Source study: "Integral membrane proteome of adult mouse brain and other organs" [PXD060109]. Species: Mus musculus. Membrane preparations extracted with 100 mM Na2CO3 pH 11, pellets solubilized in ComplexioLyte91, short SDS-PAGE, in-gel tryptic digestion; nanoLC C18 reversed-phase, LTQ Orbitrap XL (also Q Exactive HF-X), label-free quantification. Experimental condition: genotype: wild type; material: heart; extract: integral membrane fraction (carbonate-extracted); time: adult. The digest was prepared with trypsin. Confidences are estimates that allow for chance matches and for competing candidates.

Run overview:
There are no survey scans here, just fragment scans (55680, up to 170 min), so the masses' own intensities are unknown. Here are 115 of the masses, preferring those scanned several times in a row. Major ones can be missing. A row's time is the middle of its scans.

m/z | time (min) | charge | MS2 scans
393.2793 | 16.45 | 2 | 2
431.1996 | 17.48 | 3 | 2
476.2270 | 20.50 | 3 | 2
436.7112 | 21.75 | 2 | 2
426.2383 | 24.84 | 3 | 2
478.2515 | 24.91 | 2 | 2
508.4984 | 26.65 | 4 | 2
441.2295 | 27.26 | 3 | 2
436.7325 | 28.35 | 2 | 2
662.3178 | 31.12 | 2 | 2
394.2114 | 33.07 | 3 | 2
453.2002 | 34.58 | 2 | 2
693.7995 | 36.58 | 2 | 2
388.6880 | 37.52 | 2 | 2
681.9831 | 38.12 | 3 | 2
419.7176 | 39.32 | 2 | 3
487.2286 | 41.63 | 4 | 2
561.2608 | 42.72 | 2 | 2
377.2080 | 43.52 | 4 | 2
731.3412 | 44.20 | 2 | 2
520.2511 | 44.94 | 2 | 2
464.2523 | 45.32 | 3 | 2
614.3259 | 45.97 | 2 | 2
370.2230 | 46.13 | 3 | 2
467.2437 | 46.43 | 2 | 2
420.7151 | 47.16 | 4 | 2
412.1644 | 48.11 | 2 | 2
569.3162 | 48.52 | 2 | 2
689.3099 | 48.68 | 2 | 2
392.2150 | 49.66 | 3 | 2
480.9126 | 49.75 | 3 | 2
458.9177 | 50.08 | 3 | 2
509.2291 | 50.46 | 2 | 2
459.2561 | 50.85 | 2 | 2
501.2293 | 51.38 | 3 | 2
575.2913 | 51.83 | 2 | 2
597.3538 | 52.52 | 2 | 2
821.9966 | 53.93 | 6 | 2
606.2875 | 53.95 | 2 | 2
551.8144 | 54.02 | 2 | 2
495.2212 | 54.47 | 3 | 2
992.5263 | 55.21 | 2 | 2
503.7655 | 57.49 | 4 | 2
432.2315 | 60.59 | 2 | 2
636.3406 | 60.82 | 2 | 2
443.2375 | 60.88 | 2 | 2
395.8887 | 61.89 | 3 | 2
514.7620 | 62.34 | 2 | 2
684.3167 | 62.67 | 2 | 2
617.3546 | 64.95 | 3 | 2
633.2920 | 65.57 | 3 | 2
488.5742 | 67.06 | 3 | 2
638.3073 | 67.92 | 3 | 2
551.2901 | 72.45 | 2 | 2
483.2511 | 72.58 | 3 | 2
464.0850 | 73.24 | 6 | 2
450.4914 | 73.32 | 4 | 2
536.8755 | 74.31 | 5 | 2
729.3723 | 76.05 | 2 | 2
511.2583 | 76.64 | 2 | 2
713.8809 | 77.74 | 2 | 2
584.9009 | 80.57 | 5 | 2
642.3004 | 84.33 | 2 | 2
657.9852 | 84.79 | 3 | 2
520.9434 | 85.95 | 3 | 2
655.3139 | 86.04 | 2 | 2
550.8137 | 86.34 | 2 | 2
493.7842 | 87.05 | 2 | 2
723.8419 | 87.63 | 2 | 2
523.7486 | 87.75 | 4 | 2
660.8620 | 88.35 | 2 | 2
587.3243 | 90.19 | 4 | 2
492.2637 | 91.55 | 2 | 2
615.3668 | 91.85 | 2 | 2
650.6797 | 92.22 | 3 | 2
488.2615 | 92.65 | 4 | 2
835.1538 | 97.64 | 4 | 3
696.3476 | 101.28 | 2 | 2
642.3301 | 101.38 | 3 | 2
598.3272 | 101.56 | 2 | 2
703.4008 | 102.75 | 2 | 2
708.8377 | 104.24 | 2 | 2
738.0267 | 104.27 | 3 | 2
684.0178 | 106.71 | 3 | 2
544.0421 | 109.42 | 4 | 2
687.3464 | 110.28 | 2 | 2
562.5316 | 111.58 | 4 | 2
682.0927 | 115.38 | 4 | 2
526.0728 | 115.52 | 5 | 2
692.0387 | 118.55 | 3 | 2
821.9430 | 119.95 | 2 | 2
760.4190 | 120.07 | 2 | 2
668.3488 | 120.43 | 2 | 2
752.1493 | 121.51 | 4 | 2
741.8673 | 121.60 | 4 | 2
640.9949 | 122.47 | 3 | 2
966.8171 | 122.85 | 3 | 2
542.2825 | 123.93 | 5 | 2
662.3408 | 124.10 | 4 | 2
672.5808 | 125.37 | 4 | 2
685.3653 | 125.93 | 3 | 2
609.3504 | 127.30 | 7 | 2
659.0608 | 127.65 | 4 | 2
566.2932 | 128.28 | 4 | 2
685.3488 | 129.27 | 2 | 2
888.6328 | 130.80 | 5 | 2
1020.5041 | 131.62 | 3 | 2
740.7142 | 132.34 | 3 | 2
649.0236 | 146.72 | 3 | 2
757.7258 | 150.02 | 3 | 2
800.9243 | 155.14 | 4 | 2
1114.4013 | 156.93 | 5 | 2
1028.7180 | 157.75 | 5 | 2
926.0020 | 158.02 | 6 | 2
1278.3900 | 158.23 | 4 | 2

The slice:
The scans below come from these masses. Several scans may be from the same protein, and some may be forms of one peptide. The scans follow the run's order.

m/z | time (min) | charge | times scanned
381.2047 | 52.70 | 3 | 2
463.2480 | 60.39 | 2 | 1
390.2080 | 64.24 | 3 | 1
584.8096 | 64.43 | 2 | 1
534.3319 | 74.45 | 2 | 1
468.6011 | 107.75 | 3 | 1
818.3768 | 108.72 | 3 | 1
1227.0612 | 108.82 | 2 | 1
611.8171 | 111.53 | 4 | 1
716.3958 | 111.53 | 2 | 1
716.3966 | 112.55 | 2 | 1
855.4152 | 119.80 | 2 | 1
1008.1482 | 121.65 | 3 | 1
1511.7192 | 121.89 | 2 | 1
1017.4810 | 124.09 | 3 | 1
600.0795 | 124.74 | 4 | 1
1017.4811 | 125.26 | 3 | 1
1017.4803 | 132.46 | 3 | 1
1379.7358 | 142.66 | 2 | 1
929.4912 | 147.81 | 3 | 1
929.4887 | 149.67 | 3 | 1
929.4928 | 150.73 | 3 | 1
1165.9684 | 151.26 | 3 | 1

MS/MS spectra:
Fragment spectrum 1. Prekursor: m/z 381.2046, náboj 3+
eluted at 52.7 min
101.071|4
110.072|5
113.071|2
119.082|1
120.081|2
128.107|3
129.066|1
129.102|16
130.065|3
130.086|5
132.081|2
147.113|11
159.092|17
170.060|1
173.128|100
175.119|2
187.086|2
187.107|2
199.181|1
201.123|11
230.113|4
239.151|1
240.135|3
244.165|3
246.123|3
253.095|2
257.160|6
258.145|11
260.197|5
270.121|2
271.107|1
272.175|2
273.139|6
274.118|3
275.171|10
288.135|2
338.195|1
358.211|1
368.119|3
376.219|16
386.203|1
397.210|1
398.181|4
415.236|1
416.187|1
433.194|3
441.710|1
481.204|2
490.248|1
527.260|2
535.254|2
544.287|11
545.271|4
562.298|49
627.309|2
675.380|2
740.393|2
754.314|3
Explained peaks: 159.092 [W immonium] | 129.102 [y1-H2O] | 147.113 [y1] | 130.086 [y1-NH3] | 110.072 [H immonium] | 260.197 [y2] | 433.194 [b7-NH3 2+] | 627.309 [y5] | 740.393 [y6] | 490.248 [y4] | 441.710 [b7 2+]
Sequence: KSWLHN(deam)DLK, probability 75%

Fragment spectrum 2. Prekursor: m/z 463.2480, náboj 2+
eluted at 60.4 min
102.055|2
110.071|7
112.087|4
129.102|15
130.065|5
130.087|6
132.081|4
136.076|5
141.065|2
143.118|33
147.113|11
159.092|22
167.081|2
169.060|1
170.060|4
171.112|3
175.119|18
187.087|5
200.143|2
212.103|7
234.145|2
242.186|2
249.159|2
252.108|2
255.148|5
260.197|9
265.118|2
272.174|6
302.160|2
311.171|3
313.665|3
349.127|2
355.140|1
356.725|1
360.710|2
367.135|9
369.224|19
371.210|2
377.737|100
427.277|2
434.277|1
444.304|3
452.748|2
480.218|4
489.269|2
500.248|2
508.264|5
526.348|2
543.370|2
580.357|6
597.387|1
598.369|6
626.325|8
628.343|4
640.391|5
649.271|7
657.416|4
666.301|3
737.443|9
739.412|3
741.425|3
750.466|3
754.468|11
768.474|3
Explained peaks: 159.092 [W immonium] | 129.102 [y1-H2O] | 147.113 [y1] | 260.197 [y2] | 626.325 [y5] | 649.271 [b5-NH3] | 110.071 [H immonium] | 130.087 [y1-NH3] | 272.174 [a2] | 739.412 [y6] | 666.301 [b5] | 313.665 [y5 2+] | 489.269 [y4] | 242.186 [y2-H2O]
Sequence: WLHNDLK, probability 85%

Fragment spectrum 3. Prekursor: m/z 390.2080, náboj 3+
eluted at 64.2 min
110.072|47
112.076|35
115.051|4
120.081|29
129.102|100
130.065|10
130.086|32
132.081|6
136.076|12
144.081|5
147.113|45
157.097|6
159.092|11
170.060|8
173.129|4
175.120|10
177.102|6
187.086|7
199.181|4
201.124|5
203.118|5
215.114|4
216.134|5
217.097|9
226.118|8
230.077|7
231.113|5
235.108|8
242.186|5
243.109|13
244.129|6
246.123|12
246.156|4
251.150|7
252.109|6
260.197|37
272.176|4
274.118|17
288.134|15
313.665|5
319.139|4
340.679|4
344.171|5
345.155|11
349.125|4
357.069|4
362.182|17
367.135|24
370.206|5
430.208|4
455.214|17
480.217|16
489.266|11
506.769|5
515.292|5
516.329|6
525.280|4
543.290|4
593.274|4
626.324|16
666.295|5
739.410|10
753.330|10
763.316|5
Compared with scan 2, the neutral mass is about 243.12 Da heavier. The peaks in common include that scan's y1, y2, y4, y5, y5 2+ and y6.
Explained peaks: 129.102 [a1] | 110.072 [H immonium] | 147.113 [y1] | 260.197 [y2] | 130.086 [y1-NH3] | 367.135 [int. HND] | 274.118 [int. SW] | 455.214 [b7 2+] | 626.324 [y5] | 480.217 [int. LHND] | 246.123 [int. SW-CO] | 159.092 [W immonium] | 489.266 [y4] | 739.410 [y6] | 226.118 [b2-H2O] | 230.077 [int. ND] | 251.150 [int. LH] | 244.129 [b2] | 252.109 [int. HN] | 157.097 [b1] | 242.186 [y2-H2O] | 216.134 [a2] | 370.206 [y6 2+] | 506.769 [y8 2+] | 313.665 [y5 2+] | 525.280 [b4-H2O] | 340.679 [b5 2+] | 430.208 [b3] | 543.290 [b4]
Sequence: (fo)-KSWLHNDLK, probability 75%; KS(fo)WLHNDLK, probability 10%
The site of the modification is ambiguous.

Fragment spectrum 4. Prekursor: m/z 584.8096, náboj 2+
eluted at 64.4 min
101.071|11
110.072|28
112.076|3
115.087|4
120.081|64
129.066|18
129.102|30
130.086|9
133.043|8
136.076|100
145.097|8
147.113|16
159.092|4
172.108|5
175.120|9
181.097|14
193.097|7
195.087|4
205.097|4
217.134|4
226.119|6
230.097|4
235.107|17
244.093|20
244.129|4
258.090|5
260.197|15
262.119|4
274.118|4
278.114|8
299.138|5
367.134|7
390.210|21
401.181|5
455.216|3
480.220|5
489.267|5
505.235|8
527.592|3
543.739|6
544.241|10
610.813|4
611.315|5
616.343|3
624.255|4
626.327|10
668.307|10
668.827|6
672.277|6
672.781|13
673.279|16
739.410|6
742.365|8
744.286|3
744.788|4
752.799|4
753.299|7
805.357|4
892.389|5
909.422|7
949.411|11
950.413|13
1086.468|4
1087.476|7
Relative to scan 2, this peptide measures about 243.12 Da heavier. The peaks in common include that scan's y1, y2, y4, y5 and y6. Shifted by that mass: that scan's b5 to 909.422 (b7 here).
Explained peaks: 129.102 [y1-H2O] | 110.072 [H immonium] | 147.113 [y1] | 260.197 [y2] | 626.327 [y5] | 130.086 [y1-NH3] | 909.422 [b7] | 739.410 [y6] | 226.119 [b2-H2O] | 489.267 [y4] | 892.389 [b7-NH3] | 159.092 [W immonium] | 244.129 [b2] | 455.216 [b7 2+]
Sequence: KS(fo)WLHNDLK, probability 70%; K(fo)SWLHNDLK, probability 15%
The site of the modification is ambiguous.

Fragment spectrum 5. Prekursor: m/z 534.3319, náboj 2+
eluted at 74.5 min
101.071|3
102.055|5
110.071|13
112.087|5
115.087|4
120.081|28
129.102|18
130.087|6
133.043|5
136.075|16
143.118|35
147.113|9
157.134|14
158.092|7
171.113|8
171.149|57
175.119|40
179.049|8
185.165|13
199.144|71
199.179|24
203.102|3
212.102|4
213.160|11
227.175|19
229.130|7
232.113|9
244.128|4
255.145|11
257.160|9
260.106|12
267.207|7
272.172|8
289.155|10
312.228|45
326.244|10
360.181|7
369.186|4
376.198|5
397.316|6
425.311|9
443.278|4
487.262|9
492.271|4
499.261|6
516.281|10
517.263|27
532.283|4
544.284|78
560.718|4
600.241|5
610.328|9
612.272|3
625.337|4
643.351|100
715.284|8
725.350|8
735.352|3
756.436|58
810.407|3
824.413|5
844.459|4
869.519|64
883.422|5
Explained peaks: 643.351 [y6] | 544.284 [y5] | 199.144 [b2] | 869.519 [y8] | 756.436 [y7] | 171.149 [a2] | 312.228 [b3] | 175.119 [y1] | 199.179 [int. LL-CO] | 227.175 [int. LL] | 185.165 [int. VL-CO] | 213.160 [int. VL] | 255.145 [y2-NH3] | 326.244 [int. VLL] | 425.311 [b4] | 487.262 [y4] | 272.172 [y2] | 158.092 [y1-NH3] | 397.316 [a4] | 112.087 [R-NH3 immonium] | 212.102 [int. NP] | 369.186 [y3-NH3] | 625.337 [y6-H2O]
Sequence: VVLLVGTNPR, probability 99%

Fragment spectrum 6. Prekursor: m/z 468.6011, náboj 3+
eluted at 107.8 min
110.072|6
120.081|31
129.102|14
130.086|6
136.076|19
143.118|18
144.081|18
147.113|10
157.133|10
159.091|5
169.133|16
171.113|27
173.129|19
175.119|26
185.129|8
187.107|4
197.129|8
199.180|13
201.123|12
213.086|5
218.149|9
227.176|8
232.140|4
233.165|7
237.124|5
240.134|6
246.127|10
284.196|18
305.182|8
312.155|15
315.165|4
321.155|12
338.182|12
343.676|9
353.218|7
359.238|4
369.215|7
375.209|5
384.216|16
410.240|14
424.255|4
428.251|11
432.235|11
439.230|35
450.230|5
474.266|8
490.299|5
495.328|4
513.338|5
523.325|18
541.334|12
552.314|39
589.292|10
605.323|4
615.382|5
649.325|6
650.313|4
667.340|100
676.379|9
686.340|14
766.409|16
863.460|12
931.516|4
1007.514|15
Explained peaks: 667.340 [y5] | 552.314 [y4] | 439.230 [y3] | 171.113 [b2] | 175.119 [y1] | 136.076 [Y immonium] | 143.118 [a2] | 284.196 [b3] | 523.325 [b6-H2O] | 169.133 [int. PV-CO] | 766.409 [y6] | 1007.514 [y9] | 312.155 [int. PVD] | 199.180 [int. LI-CO] | 863.460 [y7] | 321.155 [y2-NH3] | 338.182 [y2] | 541.334 [b6] | 432.235 [y7 2+] | 157.133 [int. AL-CO] | 185.129 [int. AL] | 227.176 [int. LI] | 197.129 [int. PV] | 649.325 [y5-H2O] | 513.338 [a6] | 650.313 [y5-NH3]
Sequence: VALIGSPVDLTYR, probability 99%

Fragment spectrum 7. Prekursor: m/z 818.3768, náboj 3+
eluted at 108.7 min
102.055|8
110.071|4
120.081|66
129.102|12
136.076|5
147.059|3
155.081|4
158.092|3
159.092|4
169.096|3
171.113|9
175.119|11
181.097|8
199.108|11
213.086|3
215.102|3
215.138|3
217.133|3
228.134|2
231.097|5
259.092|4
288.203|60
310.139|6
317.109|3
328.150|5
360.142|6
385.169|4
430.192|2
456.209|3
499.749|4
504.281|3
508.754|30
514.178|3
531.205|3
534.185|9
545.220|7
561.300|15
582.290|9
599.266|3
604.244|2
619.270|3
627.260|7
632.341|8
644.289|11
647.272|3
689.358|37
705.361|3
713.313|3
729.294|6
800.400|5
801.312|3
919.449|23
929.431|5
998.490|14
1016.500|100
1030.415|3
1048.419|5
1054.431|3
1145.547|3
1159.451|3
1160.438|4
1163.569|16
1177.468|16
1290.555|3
Explained peaks: 1016.500 [y10] | 120.081 [F immonium] | 288.203 [y2] | 689.358 [y7] | 508.754 [y10 2+] | 919.449 [y9] | 1177.468 [b10] | 1163.569 [y11] | 561.300 [y5] | 998.490 [y10-H2O] | 199.108 [int. PT] | 175.119 [y1] | 644.289 [b6] | 171.113 [int. PT-CO] | 582.290 [y11 2+] | 534.185 [int. C(cam)TE(me)E] | 102.055 [E immonium] | 632.341 [y6] | 181.097 [int. PT-H2O] | 627.260 [b6-NH3] | 310.139 [int. PTE-H2O] | 1048.419 [b9] | 231.097 [int. TE] | 328.150 [int. PTE] | 1160.438 [b10-NH3] | 499.749 [y10-H2O 2+] | 385.169 [int. PTEG] | 215.102 [b2] | 1290.555 [b11] | 514.178 [b5-NH3] | 456.209 [int. PTEGA] | 1159.451 [b10-H2O] | 531.205 [b5] | 213.086 [int. TE-H2O] | 1030.415 [b9-H2O] | 317.109 [int. SDN] | 158.092 [y1-NH3] | 504.281 [y4] | 228.134 [int. NL] | 430.192 [int. SDNL]
Sequence: VDSDNLC(cam)TE(me)EIFPTEGAGTDLR, probability 85%

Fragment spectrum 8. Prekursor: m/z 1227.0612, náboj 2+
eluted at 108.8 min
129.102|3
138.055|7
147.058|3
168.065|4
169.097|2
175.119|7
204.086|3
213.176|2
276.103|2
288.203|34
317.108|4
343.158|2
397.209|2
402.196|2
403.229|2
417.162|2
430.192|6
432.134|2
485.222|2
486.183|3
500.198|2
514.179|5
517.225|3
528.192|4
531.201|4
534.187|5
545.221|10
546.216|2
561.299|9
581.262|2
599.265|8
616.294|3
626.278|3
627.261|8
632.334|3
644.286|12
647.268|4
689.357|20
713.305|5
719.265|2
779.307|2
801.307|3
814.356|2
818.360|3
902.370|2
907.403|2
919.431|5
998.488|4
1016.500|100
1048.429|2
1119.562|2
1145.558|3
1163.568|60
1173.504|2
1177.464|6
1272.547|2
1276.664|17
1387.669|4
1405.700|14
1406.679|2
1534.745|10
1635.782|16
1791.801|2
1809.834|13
The same neutral mass as scan 7, in a different charge state and at about the same time. A modification may sit on another residue here, which would move the fragments between the two sites. The peaks in common include that scan's b10, y1, y2, y5, y6, y7, y10 and y11.
Explained peaks: 1016.500 [y10] | 1163.568 [y11] | 288.203 [y2] | 689.357 [y7] | 1276.664 [y12] | 1635.782 [y15] | 1405.700 [y13] | 1809.834 [y16] | 644.286 [b6] | 1534.745 [y14] | 561.299 [y5] | 627.261 [b6-NH3] | 175.119 [y1] | 430.192 [int. SDNL] | 1177.464 [b10] | 514.179 [b5-NH3] | 534.187 [int. C(pam)TEE] | 998.488 [y10-H2O] | 531.201 [b5] | 317.108 [int. SDN] | 1387.669 [y13-H2O] | 801.307 [b7-NH3] | 616.294 [a6] | 632.334 [y6] | 1145.558 [y11-H2O] | 626.278 [b6-H2O] | 432.134 [int. DSDN] | 1048.429 [b9] | 417.162 [b4] | 343.158 [int. DNL] | 403.229 [y3] | 1272.547 [b11-H2O] | 1791.801 [y16-H2O] | 276.103 [int. C(pam)T]
Sequence: VDSDNLC(pam)TEEIFPTEGAGTDLR, probability 90%

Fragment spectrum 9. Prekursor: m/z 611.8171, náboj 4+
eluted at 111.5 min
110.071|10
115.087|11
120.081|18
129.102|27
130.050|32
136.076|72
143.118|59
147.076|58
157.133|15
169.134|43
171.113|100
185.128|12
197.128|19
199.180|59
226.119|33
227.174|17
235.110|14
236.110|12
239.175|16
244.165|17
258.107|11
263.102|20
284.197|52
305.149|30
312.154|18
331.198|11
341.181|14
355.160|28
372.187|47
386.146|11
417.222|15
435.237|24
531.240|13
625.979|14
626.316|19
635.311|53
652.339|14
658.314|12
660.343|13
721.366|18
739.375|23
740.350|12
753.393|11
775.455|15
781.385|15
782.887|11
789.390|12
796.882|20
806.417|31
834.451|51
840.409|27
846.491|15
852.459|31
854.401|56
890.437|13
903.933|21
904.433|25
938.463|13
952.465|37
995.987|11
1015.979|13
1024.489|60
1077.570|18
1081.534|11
Against scan 6, this peptide measures about 1040.46 Da heavier. Shared peaks include scan 6's b2 and b3. Shifted by that mass, divided by the ion's charge: scan 6's y7 2+ to 952.465 (y16 2+ here).
Explained peaks: 171.113 [b2] | 136.076 [Y immonium] | 1024.489 [y18 2+] | 199.180 [int. LI-CO] | 143.118 [a2] | 854.401 [y14 2+] | 635.311 [y16 3+] | 284.197 [b3] | 169.134 [int. PV-CO] | 952.465 [y16 2+] | 129.102 [y1-H2O] | 904.433 [y15 2+ 13C] | 903.933 [y15 2+] | 796.882 [y13 2+] | 626.316 [y6-H2O] | 197.128 [int. PV] | 312.154 [int. PVD] | 244.165 [y2] | 227.174 [int. LI] | 157.133 [int. AL-CO] | 781.385 [y7] | 341.181 [y3-H2O] | 1015.979 [y18-NH3 2+] | 531.240 [y5] | 740.350 [y12 2+] | 185.128 [int. AL] | 995.987 [y17 2+] | 110.071 [H immonium]
Sequence: VALIGSPVDLTYRYDHLGDS(fo)PK, probability 65%

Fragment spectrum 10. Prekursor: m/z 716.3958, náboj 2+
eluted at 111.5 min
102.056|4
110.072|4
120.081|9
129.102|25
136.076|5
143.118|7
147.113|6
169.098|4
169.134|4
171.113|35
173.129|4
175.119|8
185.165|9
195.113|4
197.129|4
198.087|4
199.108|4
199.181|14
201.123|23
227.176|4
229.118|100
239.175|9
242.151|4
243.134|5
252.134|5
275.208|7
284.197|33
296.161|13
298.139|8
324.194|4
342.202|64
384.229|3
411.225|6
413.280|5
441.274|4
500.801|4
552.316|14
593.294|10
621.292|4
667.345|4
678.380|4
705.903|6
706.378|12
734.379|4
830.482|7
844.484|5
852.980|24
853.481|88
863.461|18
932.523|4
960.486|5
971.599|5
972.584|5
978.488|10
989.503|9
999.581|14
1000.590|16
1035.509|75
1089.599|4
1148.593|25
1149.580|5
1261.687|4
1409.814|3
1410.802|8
Against scan 6, the neutral mass is about 28.00 Da heavier. The peaks in common include that scan's b2, b3, y1, y4, y5 and y7. Shifted by that mass: that scan's y9 to 1035.509.
Explained peaks: 1035.509 [y9] | 171.113 [b2] | 284.197 [b3] | 1148.593 [y10] | 863.461 [y7] | 552.316 [y4] | 978.488 [y8] | 175.119 [y1] | 143.118 [a2] | 960.486 [y8-H2O] | 136.076 [Y immonium] | 1261.687 [y11] | 667.345 [y5]
Sequence: VALIGS(fo)PVDLTYR, probability 90%

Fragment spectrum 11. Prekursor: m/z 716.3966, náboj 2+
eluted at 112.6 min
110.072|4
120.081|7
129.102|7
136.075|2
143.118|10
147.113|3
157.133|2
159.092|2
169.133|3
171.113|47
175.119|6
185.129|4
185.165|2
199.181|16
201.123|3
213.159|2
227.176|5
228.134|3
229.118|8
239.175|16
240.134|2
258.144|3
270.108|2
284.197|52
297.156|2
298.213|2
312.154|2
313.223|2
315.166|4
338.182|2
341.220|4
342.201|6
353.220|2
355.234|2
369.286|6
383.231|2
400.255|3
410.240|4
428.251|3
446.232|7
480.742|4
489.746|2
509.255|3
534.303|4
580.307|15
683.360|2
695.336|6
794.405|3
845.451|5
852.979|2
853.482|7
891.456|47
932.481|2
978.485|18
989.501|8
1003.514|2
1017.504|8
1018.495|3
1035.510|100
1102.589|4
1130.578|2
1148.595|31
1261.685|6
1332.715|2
The same precursor as scan 10. A modification may sit on another residue here, which would move the fragments between the two sites. Recurring here: scan 10's b2, b3, y1, y8, y9, y10 and y11.
Explained peaks: 1035.510 [y9] | 284.197 [b3] | 891.456 [y7] | 171.113 [b2] | 1148.595 [y10] | 978.485 [y8] | 199.181 [int. LI-CO] | 580.307 [y4] | 143.118 [a2] | 1017.504 [y9-H2O] | 229.118 [int. DL] | 446.232 [y7 2+] | 175.119 [y1] | 695.336 [y5] | 1261.685 [y11] | 227.176 [int. LI] | 185.129 [int. AL] | 480.742 [y8-H2O 2+] | 201.123 [int. DL-CO] | 794.405 [y6] | 258.144 [int. IGS] | 509.255 [y9-H2O 2+] | 136.075 [Y immonium] | 298.213 [int. ALI] | 240.134 [int. IGS-H2O] | 1130.578 [y10-H2O] | 355.234 [int. ALIG] | 157.133 [int. AL-CO] | 338.182 [y2] | 312.154 [int. PVD] | 1332.715 [y12] | 489.746 [y8 2+]
Sequence: VALIGSPVDLT(fo)YR, probability 90%

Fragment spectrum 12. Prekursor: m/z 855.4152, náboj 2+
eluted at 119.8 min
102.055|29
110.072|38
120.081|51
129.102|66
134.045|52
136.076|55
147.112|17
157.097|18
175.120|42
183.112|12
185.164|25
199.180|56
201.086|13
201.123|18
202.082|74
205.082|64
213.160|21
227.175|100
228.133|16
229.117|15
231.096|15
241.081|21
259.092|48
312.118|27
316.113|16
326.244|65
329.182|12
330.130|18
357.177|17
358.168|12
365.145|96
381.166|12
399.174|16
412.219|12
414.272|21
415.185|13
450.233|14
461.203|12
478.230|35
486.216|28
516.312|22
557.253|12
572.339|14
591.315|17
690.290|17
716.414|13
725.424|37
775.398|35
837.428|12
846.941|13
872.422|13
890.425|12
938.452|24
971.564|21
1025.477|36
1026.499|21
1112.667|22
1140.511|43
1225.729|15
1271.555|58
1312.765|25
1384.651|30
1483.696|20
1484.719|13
Explained peaks: 365.145 [b3] | 202.082 [b2] | 205.082 [y2] | 136.076 [Y immonium] | 134.045 [y1] | 478.230 [b4] | 102.055 [E immonium] | 312.118 [int. EEA-H2O] | 330.130 [int. EEA] | 690.290 [y7] | 357.177 [int. AGVE] | 591.315 [b5] | 228.133 [int. AGV] | 316.113 [y3-H2O] | 450.233 [a4] | 415.185 [int. GVEE] | 461.203 [b4-NH3] | 890.425 [b8-NH3] | 329.182 [int. LNT]
Sequence: SNYLLNTTIAGVEEAD, probability 90%

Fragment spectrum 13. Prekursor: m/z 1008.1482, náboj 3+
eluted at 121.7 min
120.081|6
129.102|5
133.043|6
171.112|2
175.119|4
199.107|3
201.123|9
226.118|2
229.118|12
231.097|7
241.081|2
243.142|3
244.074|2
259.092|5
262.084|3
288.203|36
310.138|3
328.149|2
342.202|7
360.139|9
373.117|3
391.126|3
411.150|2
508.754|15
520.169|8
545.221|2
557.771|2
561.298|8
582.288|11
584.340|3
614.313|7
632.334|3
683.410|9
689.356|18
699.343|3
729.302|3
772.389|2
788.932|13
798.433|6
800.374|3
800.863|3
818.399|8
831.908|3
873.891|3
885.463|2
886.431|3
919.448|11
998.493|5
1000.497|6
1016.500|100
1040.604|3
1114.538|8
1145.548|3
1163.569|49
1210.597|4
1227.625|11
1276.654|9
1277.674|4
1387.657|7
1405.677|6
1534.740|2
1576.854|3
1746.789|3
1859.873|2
Against scan 7, this peptide measures about 569.31 Da heavier. Shared peaks include scan 7's y5, y6, y7, y9, y10, y10 2+, y11 and y11 2+. Moved by the same mass: that scan's b10 to 1746.789 (b15 here), b11 to 1859.873 (b16 here).
Explained peaks: 1016.500 [y10] | 1163.569 [y11] | 288.203 [y2] | 689.356 [y7] | 508.754 [y10 2+] | 229.118 [b2] | 919.448 [y9] | 1227.625 [b11] | 582.288 [y11 2+] | 1276.654 [y12] | 683.410 [b6] | 360.139 [int. TEE] | 201.123 [a2] | 561.298 [y5] | 520.169 [int. C(cam)TEE] | 818.399 [y8] | 1114.538 [b10] | 342.202 [b3] | 231.097 [int. TE] | 614.313 [b11 2+] | 1387.657 [b12] | 798.433 [b7] | 133.043 [C(cam) immonium] | 1000.497 [b9] | 120.081 [F immonium] | 259.092 [int. EE] | 998.493 [y10-H2O] | 175.119 [y1] | 1210.597 [b11-NH3] | 1746.789 [b15] | 632.334 [y6] | 391.126 [int. C(cam)TE] | 199.107 [int. PT] | 873.891 [b15 2+] | 800.863 [b14-NH3 2+] | 584.340 [b5] | 1145.548 [y11-H2O] | 310.138 [int. PTE-H2O] | 373.117 [int. C(cam)TE-H2O] | 262.084 [int. C(cam)T] | 171.112 [int. PT-CO] | 1534.740 [y14] | 328.149 [int. PTE] | 244.074 [int. C(cam)T-H2O] | 885.463 [b8] | 1859.873 [b16] | 557.771 [b10 2+] | 241.081 [int. EE-H2O]
Sequence: DLLNKVDSDNLC(cam)TEEIFPTEGAGTDLR, probability 99%

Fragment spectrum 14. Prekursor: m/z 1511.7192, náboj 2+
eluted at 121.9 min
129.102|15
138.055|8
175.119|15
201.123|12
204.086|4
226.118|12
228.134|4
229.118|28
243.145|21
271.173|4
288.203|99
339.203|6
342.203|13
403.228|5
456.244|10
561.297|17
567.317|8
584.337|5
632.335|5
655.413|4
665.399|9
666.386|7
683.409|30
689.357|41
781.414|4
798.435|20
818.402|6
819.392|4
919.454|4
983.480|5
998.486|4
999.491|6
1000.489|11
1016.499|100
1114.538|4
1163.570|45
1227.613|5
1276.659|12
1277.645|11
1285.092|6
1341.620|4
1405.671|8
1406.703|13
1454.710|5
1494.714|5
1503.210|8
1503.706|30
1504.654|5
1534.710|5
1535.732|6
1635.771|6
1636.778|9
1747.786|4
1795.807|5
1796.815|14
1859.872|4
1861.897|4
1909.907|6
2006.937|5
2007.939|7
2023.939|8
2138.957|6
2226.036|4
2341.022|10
The same neutral mass as scan 13, in a different charge state and at about the same time. Shared peaks include that scan's y6, y7, y8, y9, y10, y11, y12 and y14.
Explained peaks: 1016.499 [y10] | 288.203 [y2] | 1163.570 [y11] | 689.357 [y7] | 683.409 [b6] | 229.118 [b2] | 243.145 [int. NK] | 798.435 [b7] | 561.297 [y5] | 175.119 [y1] | 342.203 [b3] | 201.123 [a2] | 1276.659 [y12] | 1000.489 [b9] | 456.244 [b4] | 1636.778 [y15 13C] | 665.399 [b6-H2O] | 1405.671 [y13] | 1503.210 [p-NH3 2+] | 567.317 [b5-NH3] | 666.386 [b6-NH3] | 2007.939 [b17 13C] | 1635.771 [y15] | 818.402 [y8] | 999.491 [y10-NH3] | 1795.807 [y16] | 632.335 [y6] | 584.337 [b5] | 403.228 [y3] | 1227.613 [b11] | 2006.937 [b17] | 983.480 [b9-NH3] | 1534.710 [y14] | 998.486 [y10-H2O] | 228.134 [int. LN] | 1114.538 [b10] | 919.454 [y9] | 781.414 [b7-NH3] | 1859.872 [b16] | 271.173 [y2-NH3] | 655.413 [a6]
Sequence: DLLNKVDSDNLC(cam)TEEIFPTEGAGTDLR, probability 99%

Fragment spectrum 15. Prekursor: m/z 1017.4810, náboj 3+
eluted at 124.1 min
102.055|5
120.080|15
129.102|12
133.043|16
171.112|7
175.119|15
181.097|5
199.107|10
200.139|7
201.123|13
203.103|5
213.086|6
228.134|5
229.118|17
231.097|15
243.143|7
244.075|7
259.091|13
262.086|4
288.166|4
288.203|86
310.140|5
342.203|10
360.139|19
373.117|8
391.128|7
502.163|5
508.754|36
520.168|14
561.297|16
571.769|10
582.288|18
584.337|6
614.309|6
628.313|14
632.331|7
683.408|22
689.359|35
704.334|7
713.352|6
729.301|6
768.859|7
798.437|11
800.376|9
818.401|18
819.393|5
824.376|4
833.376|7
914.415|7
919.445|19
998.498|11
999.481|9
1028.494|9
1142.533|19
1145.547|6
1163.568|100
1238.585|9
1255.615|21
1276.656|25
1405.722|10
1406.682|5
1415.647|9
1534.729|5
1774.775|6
Compared with scan 14, the neutral mass is about 28.00 Da heavier. The peaks in common include scan 14's y5, y6, y7, y8, y9, y11, y12 and y14. Shifted by that mass: scan 14's b9 to 1028.494, b10 to 1142.533, b11 to 1255.615.
Explained peaks: 1163.568 [y11] | 288.203 [y2] | 508.754 [y10 2+] | 689.359 [y7] | 1276.656 [y12] | 683.408 [b6] | 1255.615 [b11] | 1142.533 [b10] | 360.139 [int. TEE] | 919.445 [y9] | 818.401 [y8] | 582.288 [y11 2+] | 229.118 [b2] | 133.043 [C(cam) immonium] | 561.297 [y5] | 231.097 [int. TE] | 175.119 [y1] | 120.080 [F immonium] | 520.168 [int. C(cam)TEE] | 628.313 [b11 2+] | 201.123 [a2] | 259.091 [int. EE] | 798.437 [b7] | 998.498 [y10-H2O] | 199.107 [int. PT] | 571.769 [b10 2+] | 342.203 [b3] | 1415.647 [b12] | 999.481 [y10-NH3] | 1238.585 [b11-NH3] | 1028.494 [b9] | 373.117 [int. C(cam)TE-H2O] | 391.128 [int. C(cam)TE] | 200.139 [int. LN-CO] | 244.075 [int. C(cam)T-H2O] | 632.331 [y6] | 171.112 [int. PT-CO] | 213.086 [int. TE-H2O] | 584.337 [b5] | 1145.547 [y11-H2O] | 1774.775 [b15] | 228.134 [int. LN] | 1534.729 [y14] | 102.055 [E immonium] | 203.103 [int. TE-CO] | 181.097 [int. PT-H2O] | 262.086 [int. C(cam)T]
Sequence: DLLNKVDS(fo)DNLC(cam)TEEIFPTEGAGTDLR, probability 85%

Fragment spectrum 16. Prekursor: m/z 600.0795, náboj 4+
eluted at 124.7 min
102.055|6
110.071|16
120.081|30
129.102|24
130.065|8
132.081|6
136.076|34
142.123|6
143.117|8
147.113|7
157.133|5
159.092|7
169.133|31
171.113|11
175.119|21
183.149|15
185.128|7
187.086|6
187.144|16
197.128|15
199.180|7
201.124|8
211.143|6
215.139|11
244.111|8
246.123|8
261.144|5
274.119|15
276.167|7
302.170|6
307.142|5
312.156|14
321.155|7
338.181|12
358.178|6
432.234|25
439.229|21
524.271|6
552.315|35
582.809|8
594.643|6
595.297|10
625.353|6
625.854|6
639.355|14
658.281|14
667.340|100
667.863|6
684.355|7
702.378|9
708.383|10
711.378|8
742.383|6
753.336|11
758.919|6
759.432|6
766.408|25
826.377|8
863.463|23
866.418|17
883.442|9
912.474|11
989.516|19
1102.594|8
Compared with scan 6, the neutral mass is about 993.51 Da heavier. The peaks in common include that scan's y1, y2, y3, y4, y5, y6, y7 and y7 2+.
Explained peaks: 667.340 [y5] | 552.315 [y4] | 136.076 [Y immonium] | 169.133 [int. PV-CO] | 432.234 [y7 2+] | 766.408 [y6] | 863.463 [y7] | 175.119 [y1] | 439.229 [y3] | 989.516 [y9-H2O] | 866.418 [b7] | 110.071 [H immonium] | 187.144 [int. LT-CO] | 274.119 [b2] | 197.128 [int. PV] | 312.156 [int. PVD] | 639.355 [b11 2+] | 338.181 [y2] | 171.113 [int. VA] | 753.336 [b6] | 215.139 [int. LT] | 1102.594 [y10-H2O] | 143.117 [int. VA-CO] | 246.123 [a2] | 582.809 [b10 2+] | 321.155 [y2-NH3] | 159.092 [W immonium] | 185.128 [int. AL] | 625.353 [y17 3+] | 758.919 [b14-H2O 2+] | 157.133 [int. AL-CO]
Sequence: SWLHNDLKVALIGSPVDLTYR, probability 99%

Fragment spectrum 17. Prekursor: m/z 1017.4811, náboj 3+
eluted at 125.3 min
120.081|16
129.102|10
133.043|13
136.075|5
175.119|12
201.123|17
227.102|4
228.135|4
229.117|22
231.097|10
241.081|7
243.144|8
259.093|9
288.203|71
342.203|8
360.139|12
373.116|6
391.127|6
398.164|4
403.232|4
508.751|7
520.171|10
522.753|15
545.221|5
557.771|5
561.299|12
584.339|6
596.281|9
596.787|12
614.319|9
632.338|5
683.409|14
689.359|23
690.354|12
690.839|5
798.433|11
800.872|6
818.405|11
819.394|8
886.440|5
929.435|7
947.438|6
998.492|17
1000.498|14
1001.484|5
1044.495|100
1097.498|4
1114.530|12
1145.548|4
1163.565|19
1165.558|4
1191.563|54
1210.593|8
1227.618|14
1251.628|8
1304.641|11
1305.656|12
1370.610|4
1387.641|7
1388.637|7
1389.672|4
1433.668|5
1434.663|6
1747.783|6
Same precursor as scan 15. A modification may sit on another residue here, which would move the fragments between the two sites. The peaks in common include scan 15's b6, b7, y1, y2, y5, y6, y7 and y8.
Explained peaks: 1044.495 [y10] | 288.203 [y2] | 1191.563 [y11] | 689.359 [y7] | 229.117 [b2] | 201.123 [a2] | 120.081 [F immonium] | 522.753 [y10 2+] | 683.409 [b6] | 1227.618 [b11] | 1000.498 [b9] | 133.043 [C(cam) immonium] | 360.139 [int. TEE] | 1114.530 [b10] | 175.119 [y1] | 561.299 [y5] | 596.787 [y11 2+ 13C] | 1304.641 [y12] | 798.433 [b7] | 818.405 [y8] | 520.171 [int. C(cam)TEE] | 231.097 [int. TE] | 596.281 [y11 2+] | 614.319 [b11 2+] | 259.093 [int. EE] | 342.203 [b3] | 1210.593 [b11-NH3] | 243.144 [int. NK] | 1388.637 [b12 13C] | 241.081 [int. EE-H2O] | 929.435 [y9-H2O] | 1387.641 [b12] | 1434.663 [y13 13C] | 947.438 [y9] | 800.872 [b14-NH3 2+] | 584.339 [b5] | 373.116 [int. C(cam)TE-H2O] | 391.127 [int. C(cam)TE] | 1433.668 [y13] | 632.338 [y6] | 557.771 [b10 2+] | 403.232 [y3] | 1370.610 [b12-NH3] | 227.102 [int. PT(fo)] | 228.135 [int. LN] | 1097.498 [b10-NH3]
Sequence: DLLNKVDSDNLC(cam)TEEIFPT(fo)EGAGTDLR, probability 90%

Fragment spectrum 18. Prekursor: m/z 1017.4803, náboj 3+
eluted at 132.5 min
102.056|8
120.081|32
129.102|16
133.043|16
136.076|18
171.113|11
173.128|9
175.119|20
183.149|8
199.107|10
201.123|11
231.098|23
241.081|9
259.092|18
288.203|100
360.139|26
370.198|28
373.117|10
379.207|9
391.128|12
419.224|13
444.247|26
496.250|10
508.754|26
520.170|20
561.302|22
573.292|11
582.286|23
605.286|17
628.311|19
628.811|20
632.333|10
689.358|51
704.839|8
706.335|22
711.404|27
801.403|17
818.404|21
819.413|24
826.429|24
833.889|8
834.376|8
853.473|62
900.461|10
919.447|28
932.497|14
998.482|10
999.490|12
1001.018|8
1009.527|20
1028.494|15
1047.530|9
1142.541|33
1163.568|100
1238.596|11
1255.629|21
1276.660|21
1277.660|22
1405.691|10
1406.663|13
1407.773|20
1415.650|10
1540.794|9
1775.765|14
Same precursor as scan 15, but 8 min later. A modification may sit on another residue here, which would move the fragments between the two sites. Shared peaks include scan 15's y6, y7, y8, y9, y10 2+, y11, y11 2+ and y12.
Explained peaks: 288.203 [y2] | 1163.568 [y11] | 689.358 [y7] | 1142.541 [b10] | 120.081 [F immonium] | 919.447 [y9] | 370.198 [b3] | 711.404 [b6] | 360.139 [int. TEE] | 508.754 [y10 2+] | 826.429 [b7] | 231.098 [int. TE] | 582.286 [y11 2+] | 1277.660 [y12 13C] | 561.302 [y5] | 1276.660 [y12] | 1255.629 [b11] | 818.404 [y8] | 175.119 [y1] | 520.170 [int. C(cam)TEE] | 628.811 [b11 2+ 13C] | 628.311 [b11 2+] | 259.092 [int. EE] | 133.043 [C(cam) immonium] | 1028.494 [b9] | 391.128 [int. C(cam)TE] | 999.490 [y10-H2O 13C] | 171.113 [int. PT-CO] | 1238.596 [b11-NH3] | 1405.691 [y13] | 998.482 [y10-H2O] | 373.117 [int. C(cam)TE-H2O] | 199.107 [int. PT] | 1415.650 [b12] | 632.333 [y6] | 241.081 [int. EE-H2O] | 102.056 [E immonium]
Sequence: (fo)-DLLNKVDSDNLC(cam)TEEIFPTEGAGTDLR, probability 80%

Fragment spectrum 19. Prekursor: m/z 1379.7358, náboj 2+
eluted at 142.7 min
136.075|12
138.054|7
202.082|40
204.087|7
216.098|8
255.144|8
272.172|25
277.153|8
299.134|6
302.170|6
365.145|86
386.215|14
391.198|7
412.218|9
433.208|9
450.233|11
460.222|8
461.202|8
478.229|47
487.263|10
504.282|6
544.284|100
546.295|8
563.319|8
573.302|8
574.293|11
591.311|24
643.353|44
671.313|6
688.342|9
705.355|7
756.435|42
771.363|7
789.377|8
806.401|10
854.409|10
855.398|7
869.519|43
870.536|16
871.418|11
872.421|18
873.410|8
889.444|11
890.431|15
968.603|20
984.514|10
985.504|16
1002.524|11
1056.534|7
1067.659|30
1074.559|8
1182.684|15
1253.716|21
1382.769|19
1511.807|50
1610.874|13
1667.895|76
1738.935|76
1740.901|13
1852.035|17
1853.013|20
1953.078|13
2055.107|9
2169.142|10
Compared with scan 12, the neutral mass is about 1048.64 Da heavier. Recurring here: scan 12's b2, b3, b4 and b5. Moved by the same mass: scan 12's y1 to 1182.684 (y11 here), y2 to 1253.716 (y12 here), y7 to 1738.935 (y17 here).
Explained peaks: 544.284 [y5] | 365.145 [b3] | 1667.895 [y16] | 1738.935 [y17] | 1511.807 [y14] | 478.229 [b4] | 643.353 [y6] | 869.519 [y8] | 756.435 [y7] | 202.082 [b2] | 1067.659 [y10] | 272.172 [y2] | 591.311 [b5] | 1253.716 [y12] | 1382.769 [y13] | 1182.684 [y11] | 890.431 [b8-NH3] | 386.215 [y3] | 1610.874 [y15] | 1953.078 [y19] | 136.075 [Y immonium] | 450.233 [a4] | 1002.524 [b9-H2O] | 889.444 [b8-H2O] | 806.401 [b7] | 487.263 [y4] | 461.202 [b4-NH3] | 789.377 [b7-NH3] | 460.222 [b4-H2O] | 277.153 [int. YL] | 563.319 [a5] | 573.302 [b5-H2O] | 255.144 [y2-NH3] | 216.098 [int. NT] | 391.198 [int. NYL] | 705.355 [b6] | 504.282 [int. NYLL]
Sequence: SNYLLNTTIAGVEEADVVLLVGTNPR, probability 99%

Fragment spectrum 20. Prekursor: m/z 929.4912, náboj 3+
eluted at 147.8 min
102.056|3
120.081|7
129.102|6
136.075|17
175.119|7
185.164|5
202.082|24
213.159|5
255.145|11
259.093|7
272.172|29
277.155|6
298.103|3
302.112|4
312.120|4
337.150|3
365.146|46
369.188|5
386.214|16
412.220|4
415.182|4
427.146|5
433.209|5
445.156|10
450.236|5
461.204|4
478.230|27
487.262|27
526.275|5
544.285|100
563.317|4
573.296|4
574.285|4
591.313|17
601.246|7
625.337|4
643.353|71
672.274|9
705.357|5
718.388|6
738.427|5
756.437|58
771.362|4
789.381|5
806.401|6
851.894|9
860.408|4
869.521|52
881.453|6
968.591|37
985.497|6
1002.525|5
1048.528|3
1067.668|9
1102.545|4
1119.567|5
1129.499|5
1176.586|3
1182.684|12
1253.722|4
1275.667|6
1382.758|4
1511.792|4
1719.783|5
Against scan 19, the neutral mass is about 27.99 Da heavier. Shared peaks include scan 19's y6, y7, y8, y10, y11, y12, y13 and y14.
Explained peaks: 544.285 [y5] | 643.353 [y6] | 756.437 [y7] | 869.521 [y8] | 365.146 [b3] | 968.591 [y9] | 272.172 [y2] | 487.262 [y4] | 478.230 [b4] | 202.082 [b2] | 591.313 [b5] | 136.075 [Y immonium] | 386.214 [y3] | 1182.684 [y11] | 255.145 [y2-NH3] | 445.156 [int. EEAD] | 1067.668 [y10] | 259.093 [int. EE] | 175.119 [y1] | 806.401 [b7] | 1275.667 [b12] | 277.155 [int. YL] | 526.275 [y5-H2O] | 213.159 [int. VL] | 369.188 [y3-NH3] | 1119.567 [b10] | 705.357 [b6] | 450.236 [a4] | 185.164 [int. VL-CO] | 789.381 [b7-NH3] | 738.427 [y7-H2O] | 461.204 [b4-NH3] | 573.296 [b5-H2O] | 1102.545 [b10-NH3] | 415.182 [int. GVEE] | 1253.722 [y12] | 1511.792 [y14] | 574.285 [b5-NH3] | 1382.758 [y13] | 625.337 [y6-H2O] | 563.317 [a5] | 102.056 [E immonium] | 1176.586 [b11] | 337.150 [a3] | 1048.528 [b9]
Sequence: SNYLLNTT(fo)IAGVEEADVVLLVGTNPR, probability 85%

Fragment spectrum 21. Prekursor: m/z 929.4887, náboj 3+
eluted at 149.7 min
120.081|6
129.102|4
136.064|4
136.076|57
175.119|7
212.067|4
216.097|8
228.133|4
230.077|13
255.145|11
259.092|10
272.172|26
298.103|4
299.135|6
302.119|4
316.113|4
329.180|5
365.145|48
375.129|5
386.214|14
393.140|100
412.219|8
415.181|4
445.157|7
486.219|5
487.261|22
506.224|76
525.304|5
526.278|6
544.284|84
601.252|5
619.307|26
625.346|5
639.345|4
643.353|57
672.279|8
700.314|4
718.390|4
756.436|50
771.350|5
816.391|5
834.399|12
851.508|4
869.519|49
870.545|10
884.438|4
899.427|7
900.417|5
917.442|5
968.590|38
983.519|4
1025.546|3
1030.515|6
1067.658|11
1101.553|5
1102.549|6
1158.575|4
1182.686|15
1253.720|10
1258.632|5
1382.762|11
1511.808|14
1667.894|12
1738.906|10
Same precursor as scan 20, but 2 min later. A modification may sit on another residue here, which would move the fragments between the two sites. Recurring here: that scan's y7, y8, y9, y10, y11, y12, y13 and y14.
Explained peaks: 393.140 [b3] | 544.284 [y5] | 506.224 [b4] | 136.076 [Y immonium] | 643.353 [y6] | 756.436 [y7] | 869.519 [y8] | 365.145 [a3] | 968.590 [y9] | 272.172 [y2] | 619.307 [b5] | 487.261 [y4] | 1182.686 [y11] | 386.214 [y3] | 1511.808 [y14] | 230.077 [b2] | 834.399 [b7] | 1667.894 [y16] | 255.145 [y2-NH3] | 1382.762 [y13] | 1067.658 [y10] | 1253.720 [y12] | 259.092 [int. EE] | 216.097 [int. NT] | 445.157 [int. EEAD] | 175.119 [y1] | 1102.549 [b10-NH3] | 1030.515 [b9-H2O] | 526.278 [y5-H2O] | 1101.553 [b10-H2O] | 1258.632 [b12-NH3] | 917.442 [b8-H2O] | 625.346 [y6-H2O] | 816.391 [b7-H2O] | 329.180 [int. LNT] | 375.129 [b3-H2O] | 415.181 [int. GVEE] | 298.103 [int. EAD-H2O] | 228.133 [int. LN] | 316.113 [int. EAD] | 1158.575 [b11-H2O] | 851.508 [y8-H2O] | 212.067 [b2-H2O]
Sequence: (fo)-SNYLLNTTIAGVEEADVVLLVGTNPR, probability 60%; S(fo)NYLLNTTIAGVEEADVVLLVGTNPR, probability 30%
The site of the modification is ambiguous.

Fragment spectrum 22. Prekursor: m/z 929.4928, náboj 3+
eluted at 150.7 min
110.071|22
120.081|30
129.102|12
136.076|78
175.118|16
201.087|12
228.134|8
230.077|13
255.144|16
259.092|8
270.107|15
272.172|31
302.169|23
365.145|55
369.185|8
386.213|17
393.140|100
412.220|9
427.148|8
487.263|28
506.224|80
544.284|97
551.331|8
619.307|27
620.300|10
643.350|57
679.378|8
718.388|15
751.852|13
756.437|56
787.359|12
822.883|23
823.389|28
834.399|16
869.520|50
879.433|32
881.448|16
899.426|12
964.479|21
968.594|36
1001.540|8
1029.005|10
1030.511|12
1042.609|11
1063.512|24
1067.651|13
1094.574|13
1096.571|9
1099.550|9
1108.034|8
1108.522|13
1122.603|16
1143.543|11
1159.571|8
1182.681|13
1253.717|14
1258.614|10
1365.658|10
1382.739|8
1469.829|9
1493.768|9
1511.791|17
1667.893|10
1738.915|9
The same precursor as scan 20, but 3 min later. A modification may sit on another residue here, which would move the fragments between the two sites. Recurring here: that scan's y6, y7, y8, y9, y10, y11, y12 and y14.
Explained peaks: 393.140 [b3] | 544.284 [y5] | 506.224 [b4] | 136.076 [Y immonium] | 643.350 [y6] | 756.437 [y7] | 365.145 [a3] | 869.520 [y8] | 968.594 [y9] | 272.172 [y2] | 487.263 [y4] | 619.307 [b5] | 386.213 [y3] | 1511.791 [y14] | 255.144 [y2-NH3] | 834.399 [b7] | 175.118 [y1] | 1253.717 [y12] | 230.077 [b2] | 1182.681 [y11] | 1067.651 [y10] | 1030.511 [b9-H2O] | 201.087 [int. EA] | 1667.893 [y16] | 1738.915 [y17] | 369.185 [y3-NH3] | 1159.571 [b11-NH3] | 228.134 [int. LN] | 259.092 [int. EE]
Sequence: (fo)-SNYLLNTTIAGVEEADVVLLVGTNPR, probability 65%; S(fo)NYLLNTTIAGVEEADVVLLVGTNPR, probability 20%
The site of the modification is ambiguous.

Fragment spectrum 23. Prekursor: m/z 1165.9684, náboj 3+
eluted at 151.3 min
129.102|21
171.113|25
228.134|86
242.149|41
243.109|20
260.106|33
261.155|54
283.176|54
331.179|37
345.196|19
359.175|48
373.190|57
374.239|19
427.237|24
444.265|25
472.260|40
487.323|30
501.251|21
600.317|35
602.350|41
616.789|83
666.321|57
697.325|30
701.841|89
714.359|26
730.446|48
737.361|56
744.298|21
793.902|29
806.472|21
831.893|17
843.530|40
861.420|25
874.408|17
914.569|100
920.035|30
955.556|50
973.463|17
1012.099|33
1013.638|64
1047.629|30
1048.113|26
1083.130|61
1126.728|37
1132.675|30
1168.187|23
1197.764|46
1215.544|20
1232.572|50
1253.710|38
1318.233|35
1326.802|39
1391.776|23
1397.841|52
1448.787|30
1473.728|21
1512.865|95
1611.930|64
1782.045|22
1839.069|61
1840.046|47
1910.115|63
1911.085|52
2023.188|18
Explained peaks: 914.569 [y8] | 1512.865 [y14] | 228.134 [b3] | 1611.930 [y15] | 1013.638 [y9] | 1910.115 [y19] | 1083.130 [y22 2+] | 1839.069 [y18] | 373.190 [int. MLQ] | 261.155 [y2] | 1397.841 [y13] | 1232.572 [b12] | 955.556 [y19 2+] | 730.446 [y6] | 359.175 [b4] | 1197.764 [y11] | 602.350 [y5] | 242.149 [int. LQ] | 472.260 [b5] | 843.530 [y7] | 1326.802 [y12] | 1253.710 [y26 2+] | 1126.728 [y10] | 331.179 [a4] | 600.317 [b6] | 1318.233 [y27 2+] | 260.106 [int. AGM] | 1012.099 [y20 2+] | 920.035 [y18 2+] | 487.323 [y4] | 1448.787 [y29 2+] | 1047.629 [y21 2+] | 1132.675 [y23 2+] | 697.325 [b7-NH3] | 714.359 [b7] | 171.113 [b2] | 444.265 [a5] | 861.420 [b8] | 1391.776 [y28 2+] | 1168.187 [y24 2+] | 1782.045 [y17] | 806.472 [y15 2+] | 129.102 [y1-H2O] | 1473.728 [b15] | 243.109 [int. QN] | 1215.544 [b12-NH3] | 374.239 [y3] | 2023.188 [y20] | 973.463 [b9-NH3]
Sequence: VAGMLQNFEGNAVAAIAGGLVDAEALVALKDLLNK, probability 99%

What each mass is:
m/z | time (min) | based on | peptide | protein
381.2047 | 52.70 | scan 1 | KSWLHN(deam)DLK (uncertain) | Ndufs1, if the peptide is right
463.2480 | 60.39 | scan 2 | WLHNDLK | Ndufs1
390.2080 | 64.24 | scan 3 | (fo)-KSWLHNDLK (site uncertain) | Ndufs1
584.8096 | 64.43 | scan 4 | KS(fo)WLHNDLK (site uncertain) | Ndufs1
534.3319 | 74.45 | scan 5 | VVLLVGTNPR | Ndufs1
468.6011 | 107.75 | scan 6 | VALIGSPVDLTYR | Ndufs1
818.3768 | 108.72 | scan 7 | VDSDNLC(cam)TE(me)EIFPTEGAGTDLR | Ndufs1
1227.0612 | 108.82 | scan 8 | VDSDNLC(pam)TEEIFPTEGAGTDLR | Ndufs1
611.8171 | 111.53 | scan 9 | VALIGSPVDLTYRYDHLGDS(fo)PK (uncertain) | Ndufs1, if the peptide is right
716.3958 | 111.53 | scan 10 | VALIGS(fo)PVDLTYR | Ndufs1
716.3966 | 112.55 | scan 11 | VALIGSPVDLT(fo)YR | Ndufs1
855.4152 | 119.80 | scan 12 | SNYLLNTTIAGVEEAD | Ndufs1
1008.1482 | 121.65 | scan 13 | DLLNKVDSDNLC(cam)TEEIFPTEGAGTDLR | Ndufs1
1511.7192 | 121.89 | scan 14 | DLLNKVDSDNLC(cam)TEEIFPTEGAGTDLR | Ndufs1
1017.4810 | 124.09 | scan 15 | DLLNKVDS(fo)DNLC(cam)TEEIFPTEGAGTDLR | Ndufs1
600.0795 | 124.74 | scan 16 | SWLHNDLKVALIGSPVDLTYR | Ndufs1
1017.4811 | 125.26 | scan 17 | DLLNKVDSDNLC(cam)TEEIFPT(fo)EGAGTDLR | Ndufs1
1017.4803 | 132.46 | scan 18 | (fo)-DLLNKVDSDNLC(cam)TEEIFPTEGAGTDLR (uncertain) | Ndufs1, if the peptide is right
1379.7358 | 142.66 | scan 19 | SNYLLNTTIAGVEEADVVLLVGTNPR | Ndufs1
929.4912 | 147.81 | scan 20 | SNYLLNTT(fo)IAGVEEADVVLLVGTNPR | Ndufs1
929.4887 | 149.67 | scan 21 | (fo)-SNYLLNTTIAGVEEADVVLLVGTNPR (site uncertain) | Ndufs1
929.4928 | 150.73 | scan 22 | (fo)-SNYLLNTTIAGVEEADVVLLVGTNPR (site uncertain) | Ndufs1
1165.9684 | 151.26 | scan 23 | VAGMLQNFEGNAVAAIAGGLVDAEALVALKDLLNK | Ndufs1

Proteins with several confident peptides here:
- Scans 2, 3, 4, 5, 6, 7, 8, 10, 11, 12, 13, 14, 15, 16, 17, 19, 20, 21, 22 and 23: 10 peptides of NADH-ubiquinone oxidoreductase 75 kDa subunit, mitochondrial (Ndufs1, Q91VD9). These scans cover residues 326-408 and 420-441 of its 727 residues. Scans 1, 9 and 18 may belong here too.